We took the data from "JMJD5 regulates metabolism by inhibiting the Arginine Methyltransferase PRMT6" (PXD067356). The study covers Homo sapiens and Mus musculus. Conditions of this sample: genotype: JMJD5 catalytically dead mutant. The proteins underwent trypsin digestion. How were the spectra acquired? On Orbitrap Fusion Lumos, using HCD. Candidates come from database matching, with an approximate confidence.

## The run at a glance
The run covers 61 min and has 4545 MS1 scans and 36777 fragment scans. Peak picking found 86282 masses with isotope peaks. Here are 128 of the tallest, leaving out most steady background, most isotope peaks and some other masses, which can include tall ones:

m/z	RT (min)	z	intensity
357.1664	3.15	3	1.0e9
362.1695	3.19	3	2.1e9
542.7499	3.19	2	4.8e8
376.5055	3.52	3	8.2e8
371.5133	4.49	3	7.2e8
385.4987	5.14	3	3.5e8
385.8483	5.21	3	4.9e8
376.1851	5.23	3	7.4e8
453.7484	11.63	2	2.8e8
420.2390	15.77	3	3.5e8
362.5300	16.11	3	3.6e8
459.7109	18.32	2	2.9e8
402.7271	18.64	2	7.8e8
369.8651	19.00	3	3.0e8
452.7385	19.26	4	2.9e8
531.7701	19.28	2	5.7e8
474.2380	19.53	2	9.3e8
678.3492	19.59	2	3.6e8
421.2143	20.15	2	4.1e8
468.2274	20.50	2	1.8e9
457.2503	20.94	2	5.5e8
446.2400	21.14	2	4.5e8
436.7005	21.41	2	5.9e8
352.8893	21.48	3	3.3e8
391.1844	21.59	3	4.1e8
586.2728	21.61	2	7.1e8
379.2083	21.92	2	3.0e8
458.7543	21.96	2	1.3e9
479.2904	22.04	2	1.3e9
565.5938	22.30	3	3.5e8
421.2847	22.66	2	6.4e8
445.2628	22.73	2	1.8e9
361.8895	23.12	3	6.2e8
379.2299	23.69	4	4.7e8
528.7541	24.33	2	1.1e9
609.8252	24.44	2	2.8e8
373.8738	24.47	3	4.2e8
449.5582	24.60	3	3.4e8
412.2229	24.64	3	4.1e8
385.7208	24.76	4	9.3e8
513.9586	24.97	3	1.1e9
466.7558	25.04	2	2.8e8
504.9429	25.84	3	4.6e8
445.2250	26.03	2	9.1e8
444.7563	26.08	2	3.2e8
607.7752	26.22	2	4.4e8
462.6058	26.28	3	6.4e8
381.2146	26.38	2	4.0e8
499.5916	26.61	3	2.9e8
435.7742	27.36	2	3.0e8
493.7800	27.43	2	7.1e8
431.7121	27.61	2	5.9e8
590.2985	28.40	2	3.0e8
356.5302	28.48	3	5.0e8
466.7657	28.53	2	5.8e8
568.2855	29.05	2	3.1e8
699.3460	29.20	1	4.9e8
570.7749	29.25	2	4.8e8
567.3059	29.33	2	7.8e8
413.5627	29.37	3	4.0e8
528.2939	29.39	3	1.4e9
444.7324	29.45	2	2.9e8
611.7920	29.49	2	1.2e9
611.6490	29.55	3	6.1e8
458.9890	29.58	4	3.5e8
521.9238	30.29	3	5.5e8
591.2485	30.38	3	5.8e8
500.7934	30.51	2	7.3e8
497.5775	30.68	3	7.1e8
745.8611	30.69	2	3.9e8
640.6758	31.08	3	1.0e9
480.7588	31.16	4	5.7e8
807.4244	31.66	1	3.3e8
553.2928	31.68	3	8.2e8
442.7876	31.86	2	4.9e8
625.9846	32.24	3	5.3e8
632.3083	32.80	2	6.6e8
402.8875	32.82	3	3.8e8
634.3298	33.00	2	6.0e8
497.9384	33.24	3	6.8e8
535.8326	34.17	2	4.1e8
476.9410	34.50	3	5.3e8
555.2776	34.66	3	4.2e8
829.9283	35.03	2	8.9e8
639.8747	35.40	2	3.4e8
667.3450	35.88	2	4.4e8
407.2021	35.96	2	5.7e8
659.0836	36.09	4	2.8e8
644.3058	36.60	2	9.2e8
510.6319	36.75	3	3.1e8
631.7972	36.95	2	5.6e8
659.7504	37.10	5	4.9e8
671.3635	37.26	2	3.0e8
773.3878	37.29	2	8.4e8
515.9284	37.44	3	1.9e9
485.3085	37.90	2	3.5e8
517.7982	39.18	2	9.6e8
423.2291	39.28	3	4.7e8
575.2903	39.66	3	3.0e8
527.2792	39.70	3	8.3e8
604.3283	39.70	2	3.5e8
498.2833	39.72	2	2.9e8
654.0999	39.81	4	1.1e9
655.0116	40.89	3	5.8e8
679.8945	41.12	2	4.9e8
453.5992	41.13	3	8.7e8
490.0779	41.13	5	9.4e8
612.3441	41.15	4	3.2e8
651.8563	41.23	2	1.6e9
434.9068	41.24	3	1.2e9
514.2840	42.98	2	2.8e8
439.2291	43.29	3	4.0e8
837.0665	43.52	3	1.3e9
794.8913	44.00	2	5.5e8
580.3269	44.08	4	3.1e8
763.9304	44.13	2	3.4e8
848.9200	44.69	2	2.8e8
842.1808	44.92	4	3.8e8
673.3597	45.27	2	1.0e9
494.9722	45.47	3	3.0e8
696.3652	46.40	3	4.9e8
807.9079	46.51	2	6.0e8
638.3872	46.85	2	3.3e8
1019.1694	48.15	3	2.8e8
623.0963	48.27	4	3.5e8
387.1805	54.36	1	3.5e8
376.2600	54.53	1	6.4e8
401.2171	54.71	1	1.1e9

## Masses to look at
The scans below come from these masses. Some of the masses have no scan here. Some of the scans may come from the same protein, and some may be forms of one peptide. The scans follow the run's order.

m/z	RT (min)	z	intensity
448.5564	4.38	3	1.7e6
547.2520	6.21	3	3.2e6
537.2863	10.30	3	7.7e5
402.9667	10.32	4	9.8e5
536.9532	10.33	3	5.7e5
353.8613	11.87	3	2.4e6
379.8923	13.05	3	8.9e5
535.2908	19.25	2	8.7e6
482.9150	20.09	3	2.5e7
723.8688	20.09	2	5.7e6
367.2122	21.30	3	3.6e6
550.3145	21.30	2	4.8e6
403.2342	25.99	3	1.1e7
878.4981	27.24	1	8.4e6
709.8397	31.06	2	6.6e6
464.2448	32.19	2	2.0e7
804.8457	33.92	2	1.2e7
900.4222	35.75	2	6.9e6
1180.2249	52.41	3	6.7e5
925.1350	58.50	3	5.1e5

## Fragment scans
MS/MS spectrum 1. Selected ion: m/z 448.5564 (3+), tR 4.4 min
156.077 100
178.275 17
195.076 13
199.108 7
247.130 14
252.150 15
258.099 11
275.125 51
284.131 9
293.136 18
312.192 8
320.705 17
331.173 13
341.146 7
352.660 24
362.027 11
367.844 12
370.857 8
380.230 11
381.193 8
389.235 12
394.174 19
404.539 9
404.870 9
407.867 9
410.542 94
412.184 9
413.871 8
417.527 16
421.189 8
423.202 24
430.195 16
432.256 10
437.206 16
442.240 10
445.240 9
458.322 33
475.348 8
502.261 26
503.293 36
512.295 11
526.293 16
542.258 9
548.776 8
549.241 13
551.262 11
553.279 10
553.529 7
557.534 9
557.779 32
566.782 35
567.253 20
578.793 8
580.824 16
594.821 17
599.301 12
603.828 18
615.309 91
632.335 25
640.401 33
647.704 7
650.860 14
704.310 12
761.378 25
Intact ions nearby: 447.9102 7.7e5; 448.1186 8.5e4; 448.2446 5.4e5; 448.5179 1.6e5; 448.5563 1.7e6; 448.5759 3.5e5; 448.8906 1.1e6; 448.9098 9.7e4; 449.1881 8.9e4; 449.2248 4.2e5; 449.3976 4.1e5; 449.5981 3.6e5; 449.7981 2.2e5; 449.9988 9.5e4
Marked peaks: y3 at 432.256 | y4 at 503.293 | y4^2+ at 252.150 | y5 at 632.335 | y6 at 761.378 | y6^2+ at 381.193 | y7^2+ at 445.240 | y8^2+ at 502.261 | y9^2+ at 566.782 | y10^2+ at 615.309 | y10^3+ at 410.542 | b3 at 341.146 | b7^2+ at 421.189 | y9-18^2+ at 557.779 | b2-17 at 195.076 | b7-18^2+ at 412.184
Best candidate: NPENKEEAERK, 0.99

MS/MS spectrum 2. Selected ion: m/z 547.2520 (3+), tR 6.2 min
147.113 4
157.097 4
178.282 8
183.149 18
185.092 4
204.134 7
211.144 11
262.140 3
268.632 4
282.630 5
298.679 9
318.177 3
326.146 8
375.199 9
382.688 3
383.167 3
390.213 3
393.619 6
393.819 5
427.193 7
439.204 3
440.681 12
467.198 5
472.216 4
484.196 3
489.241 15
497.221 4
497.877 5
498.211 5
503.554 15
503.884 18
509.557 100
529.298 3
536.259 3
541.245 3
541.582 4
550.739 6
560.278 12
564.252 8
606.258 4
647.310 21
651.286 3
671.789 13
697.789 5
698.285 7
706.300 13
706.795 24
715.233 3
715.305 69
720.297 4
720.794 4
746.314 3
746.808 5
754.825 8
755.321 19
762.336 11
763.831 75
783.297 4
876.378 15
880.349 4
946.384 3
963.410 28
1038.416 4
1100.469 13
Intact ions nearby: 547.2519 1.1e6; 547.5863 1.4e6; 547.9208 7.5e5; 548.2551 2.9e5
Marked peaks: y1 at 147.113 | y2 at 204.134 | y3 at 318.177 | y4 at 375.199 | y5 at 489.241 | y6 at 560.278 | y7 at 647.310 | y8 at 762.336 | y9 at 876.378 | y10 at 963.410 | y11 at 1100.469 | y11^2+ at 550.739 | y13^2+ at 671.789 | y14^2+ at 715.305 | y15^2+ at 763.831 | y15^3+ at 509.557 | b2 at 211.144 | b7^2+ at 382.688 | b9^2+ at 497.221 | y5-17 at 472.216 | y10-17 at 946.384 | y12-17^2+ at 606.258 | y14-18^2+ at 706.300 | y14-17^2+ at 706.795 | y15-18^2+ at 754.825 | y15-17^2+ at 755.321 | a2 at 183.149 | precursor-18^3+ at 541.245 | precursor-17^3+ at 541.582 | internal-PS-28 at 157.097 | internal-PS at 185.092 | internal-PSNQ at 427.193 | internal-SNQH at 467.198 | internal-PSNQH at 564.252 | internal-PSNQHS at 651.286
Best candidate: LPSNQHSNDSANGNGK, 0.99

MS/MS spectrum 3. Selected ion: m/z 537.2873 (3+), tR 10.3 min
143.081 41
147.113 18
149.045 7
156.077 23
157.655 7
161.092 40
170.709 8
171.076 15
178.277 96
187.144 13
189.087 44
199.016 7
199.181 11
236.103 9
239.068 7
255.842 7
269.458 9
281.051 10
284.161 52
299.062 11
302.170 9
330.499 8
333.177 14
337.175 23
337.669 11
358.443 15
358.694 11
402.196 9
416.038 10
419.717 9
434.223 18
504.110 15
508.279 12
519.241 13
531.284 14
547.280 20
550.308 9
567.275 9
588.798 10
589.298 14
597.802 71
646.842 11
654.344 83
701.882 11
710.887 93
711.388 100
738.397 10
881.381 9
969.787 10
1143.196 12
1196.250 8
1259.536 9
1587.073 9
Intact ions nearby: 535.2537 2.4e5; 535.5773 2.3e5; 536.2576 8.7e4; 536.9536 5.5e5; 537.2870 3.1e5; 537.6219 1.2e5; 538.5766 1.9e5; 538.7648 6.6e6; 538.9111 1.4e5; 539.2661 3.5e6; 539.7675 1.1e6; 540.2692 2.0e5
Marked peaks: y1 at 147.113 | y3 at 333.177 | y4 at 434.223 | y9^2+ at 547.280 | y10^2+ at 597.802 | y11^2+ at 654.344 | y12^2+ at 710.887 | b2 at 189.087 | b3 at 302.170 | y10-18^2+ at 588.798 | y12-18^2+ at 701.882 | b2-18 at 171.076 | b3-18 at 284.161 | a2 at 161.092 | y10-18^2+ iso1 at 589.298 | y12^2+ iso1 at 711.388
Best candidate: STLITHQRTHTGEK as its M+1 isotope, 0.90

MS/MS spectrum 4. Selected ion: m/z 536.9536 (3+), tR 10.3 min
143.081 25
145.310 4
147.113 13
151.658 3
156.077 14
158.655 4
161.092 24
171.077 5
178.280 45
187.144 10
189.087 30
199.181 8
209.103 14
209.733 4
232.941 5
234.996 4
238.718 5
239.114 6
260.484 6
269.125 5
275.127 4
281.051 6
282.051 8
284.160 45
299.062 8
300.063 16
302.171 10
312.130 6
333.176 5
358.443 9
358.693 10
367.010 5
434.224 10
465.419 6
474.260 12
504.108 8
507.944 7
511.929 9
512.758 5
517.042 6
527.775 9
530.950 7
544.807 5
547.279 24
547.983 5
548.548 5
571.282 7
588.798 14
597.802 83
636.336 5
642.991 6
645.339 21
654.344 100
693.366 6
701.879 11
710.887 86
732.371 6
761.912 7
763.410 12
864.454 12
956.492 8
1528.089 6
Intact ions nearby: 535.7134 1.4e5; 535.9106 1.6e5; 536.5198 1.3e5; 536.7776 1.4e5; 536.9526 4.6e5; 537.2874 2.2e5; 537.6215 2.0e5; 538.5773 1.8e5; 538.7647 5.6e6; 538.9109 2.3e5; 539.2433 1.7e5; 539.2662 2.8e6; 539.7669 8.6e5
Marked peaks: y1 at 147.113 | y3 at 333.176 | y4 at 434.224 | y5 at 571.282 | y8 at 956.492 | y9^2+ at 547.279 | y10^2+ at 597.802 | y11^2+ at 654.344 | y12^2+ at 710.887 | y12^3+ at 474.260 | y13^3+ at 507.944 | b2 at 189.087 | b3 at 302.171 | y4-17^2+ at 209.103 | y10-18^2+ at 588.798 | y11-18^2+ at 645.339 | y12-18^2+ at 701.879 | b2-18 at 171.077 | b3-18 at 284.160 | b7-18 at 763.410 | a2 at 161.092 | precursor-18^3+ at 530.950 | internal-TH at 239.114
Best candidate: STLITHQRTHTGEK, 0.90

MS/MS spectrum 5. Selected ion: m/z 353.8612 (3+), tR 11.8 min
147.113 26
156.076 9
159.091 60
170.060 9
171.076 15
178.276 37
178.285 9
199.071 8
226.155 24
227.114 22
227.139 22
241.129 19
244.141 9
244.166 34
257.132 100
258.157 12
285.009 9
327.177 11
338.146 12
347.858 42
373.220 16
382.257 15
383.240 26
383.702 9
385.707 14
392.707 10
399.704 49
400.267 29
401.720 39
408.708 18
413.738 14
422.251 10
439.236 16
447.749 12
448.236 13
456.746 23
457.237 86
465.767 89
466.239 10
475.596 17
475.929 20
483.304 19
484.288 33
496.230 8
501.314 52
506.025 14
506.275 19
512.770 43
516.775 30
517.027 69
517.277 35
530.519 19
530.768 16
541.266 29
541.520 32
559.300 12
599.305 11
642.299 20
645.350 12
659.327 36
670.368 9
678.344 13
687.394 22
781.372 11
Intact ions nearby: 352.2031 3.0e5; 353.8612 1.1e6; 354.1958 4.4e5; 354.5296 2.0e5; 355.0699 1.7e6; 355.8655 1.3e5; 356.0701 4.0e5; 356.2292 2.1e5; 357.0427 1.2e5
Marked peaks: y1 at 147.113 | y2 at 244.166 | y3 at 400.267 | y4 at 501.314 | y5 at 687.394 | y6^2+ at 422.251 | y7^2+ at 465.767 | b6^2+ at 408.708 | b7^2+ at 457.237 | y2-18 at 226.155 | y2-17 at 227.139 | y3-18 at 382.257 | y3-17 at 383.240 | y4-18 at 483.304 | y4-17 at 484.288 | y5-17 at 670.368 | y6-17^2+ at 413.738 | b2-18 at 199.071 | b5-18 at 642.299 | b6-18^2+ at 399.704 | precursor-18^3+ at 347.858 | internal-SR at 244.141 | internal-TR at 258.157 | W immonium at 159.091
Best candidate: ESRWTRPK, 0.99

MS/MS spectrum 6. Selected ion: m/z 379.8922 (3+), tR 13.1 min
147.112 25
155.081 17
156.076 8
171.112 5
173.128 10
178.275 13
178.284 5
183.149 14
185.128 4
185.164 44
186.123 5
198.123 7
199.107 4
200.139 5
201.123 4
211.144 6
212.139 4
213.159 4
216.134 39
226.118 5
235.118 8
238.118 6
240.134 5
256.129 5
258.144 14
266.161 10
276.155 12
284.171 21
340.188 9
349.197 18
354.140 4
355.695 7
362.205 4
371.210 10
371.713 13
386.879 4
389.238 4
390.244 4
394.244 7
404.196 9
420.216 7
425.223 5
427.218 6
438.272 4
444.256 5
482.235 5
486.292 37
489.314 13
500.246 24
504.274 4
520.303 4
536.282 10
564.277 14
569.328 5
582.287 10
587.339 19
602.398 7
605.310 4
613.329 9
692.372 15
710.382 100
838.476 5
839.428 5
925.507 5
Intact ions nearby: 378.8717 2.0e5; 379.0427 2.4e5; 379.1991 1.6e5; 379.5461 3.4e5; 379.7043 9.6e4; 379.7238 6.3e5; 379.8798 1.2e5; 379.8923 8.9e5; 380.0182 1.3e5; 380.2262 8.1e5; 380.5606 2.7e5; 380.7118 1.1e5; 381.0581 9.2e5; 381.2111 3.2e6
Marked peaks: y1 at 147.112 | y2 at 284.171 | y4 at 500.246 | y5 at 613.329 | y6 at 710.382 | y6^2+ at 355.695 | y7 at 838.476 | y8 at 925.507 | b2 at 213.159 | y2-18 at 266.161 | y4-18 at 482.235 | y6-18 at 692.372 | a2 at 185.164 | internal-SEH at 354.140 | internal-PISE at 427.218 | internal-PISEH at 564.277
Best candidate: VISKPISEHK, 0.99

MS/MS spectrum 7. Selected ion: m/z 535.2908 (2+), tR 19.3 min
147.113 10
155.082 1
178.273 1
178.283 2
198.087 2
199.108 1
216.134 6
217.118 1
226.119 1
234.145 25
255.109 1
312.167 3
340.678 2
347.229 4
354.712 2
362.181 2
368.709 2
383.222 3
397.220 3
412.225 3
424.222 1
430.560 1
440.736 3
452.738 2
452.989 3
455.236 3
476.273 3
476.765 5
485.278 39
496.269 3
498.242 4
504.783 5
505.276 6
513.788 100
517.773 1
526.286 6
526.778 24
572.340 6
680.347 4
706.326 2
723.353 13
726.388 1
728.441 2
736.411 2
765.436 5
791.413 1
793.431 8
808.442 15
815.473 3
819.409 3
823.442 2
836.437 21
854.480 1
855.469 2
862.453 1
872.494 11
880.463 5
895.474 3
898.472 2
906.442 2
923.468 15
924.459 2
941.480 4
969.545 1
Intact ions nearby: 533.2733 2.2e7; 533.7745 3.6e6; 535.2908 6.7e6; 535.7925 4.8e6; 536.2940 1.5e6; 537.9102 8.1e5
Marked peaks: y1 at 147.113 | y2 at 234.145 | y3 at 347.229 | y5 at 572.340 | y6 at 728.441 | y7 at 815.473 | y8 at 872.494 | y9 at 969.545 | y9^2+ at 485.278 | b2 at 198.087 | b3 at 255.109 | b5 at 498.242 | b7 at 723.353 | b7^2+ at 362.181 | b8 at 836.437 | b9 at 923.468 | y2-18 at 216.134 | y2-17 at 217.118 | y8-18 at 854.480 | y8-17 at 855.469 | y9-18^2+ at 476.273 | y9-17^2+ at 476.765 | b7-17 at 706.326 | b8-17 at 819.409 | b9-17 at 906.442 | a8 at 808.442 | a9 at 895.474 | precursor-18^2+ at 526.286 | precursor-17^2+ at 526.778 | internal-PG at 155.082 | internal-PQ at 226.119
Best candidate: [+43.0058]-GPGSRPQISK, 0.85

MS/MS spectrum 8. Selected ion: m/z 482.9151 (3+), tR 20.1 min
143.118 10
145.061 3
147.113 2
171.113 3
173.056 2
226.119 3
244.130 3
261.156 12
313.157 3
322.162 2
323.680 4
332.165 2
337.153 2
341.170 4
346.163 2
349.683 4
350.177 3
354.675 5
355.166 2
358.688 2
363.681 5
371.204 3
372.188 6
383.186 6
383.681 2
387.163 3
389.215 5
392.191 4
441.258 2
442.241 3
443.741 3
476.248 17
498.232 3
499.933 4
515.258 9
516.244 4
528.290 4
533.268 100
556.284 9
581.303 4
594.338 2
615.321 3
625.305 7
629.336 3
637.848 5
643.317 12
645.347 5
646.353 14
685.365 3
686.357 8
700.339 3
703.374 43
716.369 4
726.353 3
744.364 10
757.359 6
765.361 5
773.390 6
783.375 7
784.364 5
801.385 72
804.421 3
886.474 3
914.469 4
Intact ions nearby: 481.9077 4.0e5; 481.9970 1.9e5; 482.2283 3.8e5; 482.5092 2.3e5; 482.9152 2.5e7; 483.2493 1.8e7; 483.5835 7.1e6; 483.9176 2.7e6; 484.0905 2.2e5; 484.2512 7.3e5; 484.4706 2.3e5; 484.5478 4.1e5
Marked peaks: y1 at 147.113 | y2 at 261.156 | y3 at 389.215 | y4 at 476.248 | y5 at 533.268 | y6 at 646.353 | y6^2+ at 323.680 | y7 at 703.374 | y8 at 804.421 | y11^2+ at 581.303 | y12^2+ at 637.848 | b2 at 173.056 | b4 at 442.241 | b5 at 556.284 | b6 at 643.317 | b6^2+ at 322.162 | b7 at 744.364 | b8 at 801.385 | b9 at 914.469 | y2-17 at 244.130 | y3-18 at 371.204 | y3-17 at 372.188 | y5-18 at 515.258 | y5-17 at 516.244 | y7-18 at 685.365 | b6-18 at 625.305 | b6-18^2+ at 313.157 | b7-18 at 726.353 | b7-18^2+ at 363.681 | b8-18 at 783.375 | b8-17 at 784.364 | b8-18^2+ at 392.191 | a2 at 145.061 | a5 at 528.290 | a6 at 615.321 | a7 at 716.369 | a8 at 773.390 | a9 at 886.474 | internal-GL-28 at 143.118 | internal-GL at 171.113 | internal-GSQN at 387.163 | internal-GLRN at 441.258
Best candidate: DGLRNSTGLGSQNK, 0.99

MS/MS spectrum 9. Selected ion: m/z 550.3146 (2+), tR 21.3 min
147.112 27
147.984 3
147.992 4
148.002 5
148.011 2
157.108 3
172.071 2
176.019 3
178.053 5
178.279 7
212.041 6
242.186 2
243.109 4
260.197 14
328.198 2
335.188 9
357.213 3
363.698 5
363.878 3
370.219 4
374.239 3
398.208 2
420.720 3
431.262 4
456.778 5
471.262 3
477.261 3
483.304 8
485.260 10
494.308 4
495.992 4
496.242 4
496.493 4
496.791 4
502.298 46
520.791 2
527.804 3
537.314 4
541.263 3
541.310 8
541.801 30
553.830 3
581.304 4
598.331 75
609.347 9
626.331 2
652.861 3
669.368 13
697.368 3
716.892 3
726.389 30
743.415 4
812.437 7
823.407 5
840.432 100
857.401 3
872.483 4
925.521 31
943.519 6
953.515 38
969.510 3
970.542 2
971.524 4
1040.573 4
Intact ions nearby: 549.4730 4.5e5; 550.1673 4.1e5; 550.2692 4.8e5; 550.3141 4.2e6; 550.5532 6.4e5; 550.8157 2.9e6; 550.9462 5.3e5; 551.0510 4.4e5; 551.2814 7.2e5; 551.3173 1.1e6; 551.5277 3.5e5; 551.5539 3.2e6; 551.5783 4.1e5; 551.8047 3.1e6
Marked peaks: y1 at 147.112 | y2 at 260.197 | y3 at 374.239 | y4 at 431.262 | y5 at 502.298 | y9 at 872.483 | y10 at 943.519 | b4 at 370.219 | b5 at 483.304 | b6 at 598.331 | b7 at 669.368 | b7^2+ at 335.188 | b8 at 726.389 | b8^2+ at 363.698 | b9 at 840.432 | b9^2+ at 420.720 | b10 at 953.515 | b10^2+ at 477.261 | y2-18 at 242.186 | y3-17 at 357.213 | b6-17 at 581.304 | b9-17 at 823.407 | a9 at 812.437 | a10 at 925.521 | precursor-18^2+ at 541.310 | precursor-17^2+ at 541.801 | internal-GN at 172.071 | internal-AGN at 243.109
Best candidate: RAAALDAGNIK, 0.99

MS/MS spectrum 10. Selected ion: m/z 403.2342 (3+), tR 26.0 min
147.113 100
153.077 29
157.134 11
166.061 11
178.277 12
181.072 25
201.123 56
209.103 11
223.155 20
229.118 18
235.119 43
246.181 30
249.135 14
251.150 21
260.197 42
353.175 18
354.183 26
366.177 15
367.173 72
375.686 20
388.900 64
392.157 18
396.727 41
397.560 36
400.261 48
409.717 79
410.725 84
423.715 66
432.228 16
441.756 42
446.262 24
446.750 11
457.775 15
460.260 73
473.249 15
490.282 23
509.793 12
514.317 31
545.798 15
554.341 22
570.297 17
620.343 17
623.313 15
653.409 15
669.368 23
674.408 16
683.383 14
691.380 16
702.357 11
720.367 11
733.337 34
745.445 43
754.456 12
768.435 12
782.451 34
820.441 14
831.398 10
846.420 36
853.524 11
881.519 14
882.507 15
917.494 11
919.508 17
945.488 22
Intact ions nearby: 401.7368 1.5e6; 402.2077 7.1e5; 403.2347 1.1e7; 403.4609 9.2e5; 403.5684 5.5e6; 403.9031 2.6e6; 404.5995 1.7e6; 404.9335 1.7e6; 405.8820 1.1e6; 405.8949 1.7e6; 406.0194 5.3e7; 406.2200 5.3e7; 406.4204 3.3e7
Marked peaks: y1 at 147.113 | y2 at 246.181 | y7^2+ at 400.261 | y8^2+ at 457.775 | y9^2+ at 514.317 | b1 at 181.072 | b6^2+ at 375.686 | b7^2+ at 432.228 | b6-17 at 733.337 | b6-17^2+ at 367.173 | b7-17 at 846.420 | b7-17^2+ at 423.715 | b8-17 at 945.488 | b8-17^2+ at 473.249 | a1 at 153.077 | precursor-17^3+ at 397.560
Best candidate: [+43.0058]-HLDGRQIVVK, 0.85

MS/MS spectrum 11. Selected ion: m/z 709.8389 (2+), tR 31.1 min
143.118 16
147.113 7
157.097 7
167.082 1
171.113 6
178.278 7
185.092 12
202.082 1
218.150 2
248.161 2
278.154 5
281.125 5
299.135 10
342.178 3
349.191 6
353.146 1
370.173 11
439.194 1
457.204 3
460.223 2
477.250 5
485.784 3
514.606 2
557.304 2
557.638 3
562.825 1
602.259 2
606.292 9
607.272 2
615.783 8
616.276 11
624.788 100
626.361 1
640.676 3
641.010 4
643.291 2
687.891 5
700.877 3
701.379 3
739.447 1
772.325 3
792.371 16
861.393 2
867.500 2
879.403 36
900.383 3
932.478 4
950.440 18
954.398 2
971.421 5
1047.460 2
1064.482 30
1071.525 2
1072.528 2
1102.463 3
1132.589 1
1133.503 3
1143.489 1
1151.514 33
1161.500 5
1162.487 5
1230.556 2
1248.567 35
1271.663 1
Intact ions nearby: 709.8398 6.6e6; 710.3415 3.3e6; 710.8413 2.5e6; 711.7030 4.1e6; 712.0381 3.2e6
Marked peaks: y1 at 147.113 | y2 at 278.154 | y3 at 349.191 | y4 at 477.250 | y5 at 606.292 | y6 at 792.371 | y7 at 879.403 | y8 at 950.440 | y9 at 1064.482 | y10 at 1151.514 | y11 at 1248.567 | y11^2+ at 624.788 | b2 at 171.113 | y4-17 at 460.223 | y7-18 at 861.393 | y9-17 at 1047.460 | y10-18 at 1133.503 | y11-18 at 1230.556 | y11-18^2+ at 615.783 | y11-17^2+ at 616.276 | a2 at 143.118 | internal-PS-28 at 157.097 | internal-PS-18 at 167.082 | internal-PS at 185.092 | internal-SN at 202.082 | internal-PSN-18 at 281.125 | internal-PSN at 299.135 | internal-PSNA at 370.173 | internal-PSNAS at 457.204
Best candidate: AVPSNASWEQAMK, 0.99
Likely also present: ENRLLLQQSIGETNVERK (3+, m/z 709.72): b5 at 626.361 | b6 at 739.447 | b7 at 867.500 | y8 at 932.478 | y10 at 1132.589

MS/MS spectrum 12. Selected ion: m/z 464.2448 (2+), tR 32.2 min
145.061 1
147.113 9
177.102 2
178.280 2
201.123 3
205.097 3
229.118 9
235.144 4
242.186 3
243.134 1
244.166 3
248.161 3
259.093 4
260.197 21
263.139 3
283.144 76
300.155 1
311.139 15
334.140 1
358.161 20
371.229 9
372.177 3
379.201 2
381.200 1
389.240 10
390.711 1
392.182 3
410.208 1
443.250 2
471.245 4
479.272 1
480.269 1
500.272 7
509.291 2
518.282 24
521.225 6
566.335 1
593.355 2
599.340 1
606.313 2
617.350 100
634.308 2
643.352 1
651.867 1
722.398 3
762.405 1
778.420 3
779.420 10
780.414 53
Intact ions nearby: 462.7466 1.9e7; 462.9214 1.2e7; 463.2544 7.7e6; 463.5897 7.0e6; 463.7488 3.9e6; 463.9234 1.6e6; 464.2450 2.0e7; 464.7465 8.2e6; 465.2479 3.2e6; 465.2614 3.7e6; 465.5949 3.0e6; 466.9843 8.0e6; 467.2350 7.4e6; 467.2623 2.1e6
Marked peaks: y1 at 147.113 | y2 at 260.197 | y3 at 389.240 | y4 at 518.282 | y5 at 617.350 | y6 at 780.414 | y6^2+ at 390.711 | b2 at 311.139 | b3 at 410.208 | y2-18 at 242.186 | y3-18 at 371.229 | y4-18 at 500.272 | y5-18 at 599.340 | y6-18 at 762.405 | a2 at 283.144 | internal-VE-28 at 201.123 | internal-VE at 229.118 | internal-YV-28 at 235.144 | internal-EL at 243.134 | internal-EE at 259.093 | internal-YV at 263.139 | internal-VEE at 358.161 | internal-EEL at 372.177 | internal-YVE at 392.182 | internal-VEEL at 471.245 | internal-YVEE at 521.225
Best candidate: FYVEELK, 0.99

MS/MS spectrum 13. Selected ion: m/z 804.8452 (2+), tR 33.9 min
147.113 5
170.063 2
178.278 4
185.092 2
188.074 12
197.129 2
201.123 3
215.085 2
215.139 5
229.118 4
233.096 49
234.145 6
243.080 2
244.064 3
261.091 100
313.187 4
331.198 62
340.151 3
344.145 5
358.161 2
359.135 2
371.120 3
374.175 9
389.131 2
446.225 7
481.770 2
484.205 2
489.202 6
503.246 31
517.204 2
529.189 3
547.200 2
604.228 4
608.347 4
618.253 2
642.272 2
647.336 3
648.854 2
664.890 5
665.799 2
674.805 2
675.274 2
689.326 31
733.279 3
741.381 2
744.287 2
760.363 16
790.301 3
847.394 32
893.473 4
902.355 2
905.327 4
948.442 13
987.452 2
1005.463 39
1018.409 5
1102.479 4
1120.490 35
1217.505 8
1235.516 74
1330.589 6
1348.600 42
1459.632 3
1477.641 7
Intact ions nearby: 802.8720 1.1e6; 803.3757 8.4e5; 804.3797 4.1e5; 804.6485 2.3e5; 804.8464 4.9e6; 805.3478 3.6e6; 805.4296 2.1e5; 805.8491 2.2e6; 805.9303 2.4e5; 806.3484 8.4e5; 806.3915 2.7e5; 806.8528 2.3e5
Marked peaks: y1 at 147.113 | y2 at 234.145 | y3 at 331.198 | y4 at 446.225 | y5 at 503.246 | y6 at 689.326 | y7 at 760.363 | y8 at 847.394 | y9 at 948.442 | y10 at 1005.463 | y11 at 1120.490 | y12 at 1235.516 | y13 at 1348.600 | y13^2+ at 674.805 | y14 at 1477.641 | b2 at 261.091 | b3 at 374.175 | b4 at 489.202 | b5 at 604.228 | y3-18 at 313.187 | y10-18 at 987.452 | y11-18 at 1102.479 | y12-18 at 1217.505 | y13-18 at 1330.589 | y13-18^2+ at 665.799 | y14-18 at 1459.632 | b2-18 at 243.080 | b7-18 at 744.287 | b9-18 at 902.355 | a2 at 233.096 | internal-PS at 185.092 | internal-ID-28 at 201.123 | internal-ID at 229.118 | internal-EID-18 at 340.151 | internal-IDD at 344.145 | internal-EID at 358.161 | internal-WGD at 359.135 | internal-DDGT at 389.131
Best candidate: MEIDDGTSAWGDPSK, 0.99

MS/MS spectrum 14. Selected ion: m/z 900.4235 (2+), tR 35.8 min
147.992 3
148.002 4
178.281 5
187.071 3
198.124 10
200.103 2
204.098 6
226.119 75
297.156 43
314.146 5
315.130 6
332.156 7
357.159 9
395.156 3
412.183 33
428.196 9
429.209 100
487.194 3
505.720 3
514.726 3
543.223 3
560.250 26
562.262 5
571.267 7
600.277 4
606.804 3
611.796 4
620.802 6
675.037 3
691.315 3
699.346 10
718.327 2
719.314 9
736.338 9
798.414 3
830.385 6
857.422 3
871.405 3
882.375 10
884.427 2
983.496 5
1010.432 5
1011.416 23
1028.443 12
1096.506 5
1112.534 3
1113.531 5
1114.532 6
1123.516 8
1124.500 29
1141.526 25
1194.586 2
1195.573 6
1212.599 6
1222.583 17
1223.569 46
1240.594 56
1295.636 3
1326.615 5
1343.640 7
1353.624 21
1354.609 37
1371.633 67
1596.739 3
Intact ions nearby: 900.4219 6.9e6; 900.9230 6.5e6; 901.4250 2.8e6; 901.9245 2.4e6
Marked peaks: y2 at 204.098 | y3 at 332.156 | y4 at 429.209 | y5 at 560.250 | b3 at 315.130 | b7 at 736.338 | b9 at 1028.443 | b9^2+ at 514.726 | b10 at 1141.526 | b10^2+ at 571.267 | b11 at 1240.594 | b11^2+ at 620.802 | b12 at 1371.633 | b14 at 1596.739 | y2-17 at 187.071 | y3-18 at 314.146 | y4-17 at 412.183 | y5-17 at 543.223 | b7-18 at 718.327 | b7-17 at 719.314 | b8-17 at 882.375 | b9-18 at 1010.432 | b9-17 at 1011.416 | b9-18^2+ at 505.720 | b10-18 at 1123.516 | b10-17 at 1124.500 | b10-18^2+ at 562.262 | b11-18 at 1222.583 | b11-17 at 1223.569 | b11-18^2+ at 611.796 | b12-18 at 1353.624 | b12-17 at 1354.609 | a10 at 1113.531 | a11 at 1212.599 | a12 at 1343.640 | internal-PQ-28 at 198.124 | internal-QA at 200.103 | internal-PQ at 226.119 | internal-PQA at 297.156 | internal-MPQ at 357.159 | internal-MPQA at 428.196 | internal-GHYE at 487.194 | a10 iso1 at 1114.532
Best candidate: QEGQVGHYELVMPQAN, 0.99

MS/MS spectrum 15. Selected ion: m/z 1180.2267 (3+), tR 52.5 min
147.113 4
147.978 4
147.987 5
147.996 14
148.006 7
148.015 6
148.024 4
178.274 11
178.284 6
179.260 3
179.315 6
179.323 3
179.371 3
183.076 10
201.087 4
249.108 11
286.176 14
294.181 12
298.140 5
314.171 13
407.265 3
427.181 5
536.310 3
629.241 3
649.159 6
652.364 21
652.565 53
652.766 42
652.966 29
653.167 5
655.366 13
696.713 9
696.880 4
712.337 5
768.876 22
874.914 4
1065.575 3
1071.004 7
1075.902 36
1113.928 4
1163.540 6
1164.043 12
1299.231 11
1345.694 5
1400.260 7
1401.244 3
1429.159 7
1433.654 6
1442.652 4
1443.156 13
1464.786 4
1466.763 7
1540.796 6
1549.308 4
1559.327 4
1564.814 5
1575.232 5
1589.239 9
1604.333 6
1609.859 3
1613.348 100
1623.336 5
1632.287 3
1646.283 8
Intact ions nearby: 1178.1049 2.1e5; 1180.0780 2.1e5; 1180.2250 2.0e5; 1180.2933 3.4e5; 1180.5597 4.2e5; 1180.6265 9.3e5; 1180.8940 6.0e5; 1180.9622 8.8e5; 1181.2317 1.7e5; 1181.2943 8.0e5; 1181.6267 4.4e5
Marked peaks: y2 at 249.108 | y6 at 655.366 | b11^2+ at 712.337 | b12^2+ at 768.876 | b14^2+ at 874.914 | b18^2+ at 1163.540 | b24^2+ at 1442.652 | b27^2+ at 1589.239 | b24-18^2+ at 1433.654 | b18^2+ iso1 at 1164.043
Best candidate: ERTWRSEYDSLLPDVYEWPESASSPPVITE, 0.60

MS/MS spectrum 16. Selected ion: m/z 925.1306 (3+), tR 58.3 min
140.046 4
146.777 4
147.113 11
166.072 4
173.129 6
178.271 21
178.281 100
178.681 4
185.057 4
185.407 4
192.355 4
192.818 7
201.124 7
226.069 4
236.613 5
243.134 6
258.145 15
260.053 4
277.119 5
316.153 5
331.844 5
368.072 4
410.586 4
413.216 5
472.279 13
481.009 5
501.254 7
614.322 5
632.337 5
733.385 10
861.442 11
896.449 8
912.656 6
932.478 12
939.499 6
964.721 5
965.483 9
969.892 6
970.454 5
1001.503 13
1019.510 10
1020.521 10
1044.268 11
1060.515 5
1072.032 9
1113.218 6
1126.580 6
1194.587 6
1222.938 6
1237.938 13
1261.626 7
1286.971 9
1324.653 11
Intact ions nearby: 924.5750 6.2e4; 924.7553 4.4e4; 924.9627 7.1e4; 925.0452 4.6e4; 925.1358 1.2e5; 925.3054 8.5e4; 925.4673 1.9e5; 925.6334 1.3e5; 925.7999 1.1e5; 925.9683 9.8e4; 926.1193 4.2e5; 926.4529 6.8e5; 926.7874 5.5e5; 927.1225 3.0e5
Marked peaks: nothing assigned
Best candidate: unassigned

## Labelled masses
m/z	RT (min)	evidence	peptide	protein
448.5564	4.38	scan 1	NPENKEEAERK	DNAJB6 (or a close relative)
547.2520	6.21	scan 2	LPSNQHSNDSANGNGK	TNRC6A
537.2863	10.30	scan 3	STLITHQRTHTGEK as its M+1 isotope	-
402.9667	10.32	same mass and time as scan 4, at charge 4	STLITHQRTHTGEK	-
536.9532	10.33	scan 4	STLITHQRTHTGEK	-
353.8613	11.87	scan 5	ESRWTRPK	PRPF40B
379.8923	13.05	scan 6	VISKPISEHK	ME2
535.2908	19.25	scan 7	[+43.0058]-GPGSRPQISK	TNRC6A
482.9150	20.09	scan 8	DGLRNSTGLGSQNK	TNRC6A
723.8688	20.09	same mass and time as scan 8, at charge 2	DGLRNSTGLGSQNK	TNRC6A
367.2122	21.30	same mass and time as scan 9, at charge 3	RAAALDAGNIK	PRPF40B
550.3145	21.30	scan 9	RAAALDAGNIK	PRPF40B
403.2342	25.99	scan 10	[+43.0058]-HLDGRQIVVK	DNAJA2
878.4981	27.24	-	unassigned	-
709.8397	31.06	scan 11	AVPSNASWEQAMK	PRPF40B
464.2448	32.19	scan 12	FYVEELK	PRPF40B
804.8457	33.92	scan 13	MEIDDGTSAWGDPSK	TNRC6A
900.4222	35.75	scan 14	QEGQVGHYELVMPQAN	NKRF
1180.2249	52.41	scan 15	ERTWRSEYDSLLPDVYEWPESASSPPVITE (uncertain)	ME2, if the peptide is right
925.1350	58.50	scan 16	unassigned	-

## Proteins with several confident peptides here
- Scans 2, 7, 8 and 13: 4 peptides of Trinucleotide repeat-containing gene 6A protein (TNRC6A, Q8NDV7). These scans cover residues 281-294, 620-635, 999-1013 and 1258-1267 of its 1962 residues.
- Scans 5, 9, 11 and 12: 4 peptides of Pre-mRNA-processing factor 40 homolog B (PRPF40B, Q6NWY9). These scans cover residues 158-165, 291-303, 546-552 and 591-601 of its 871 residues.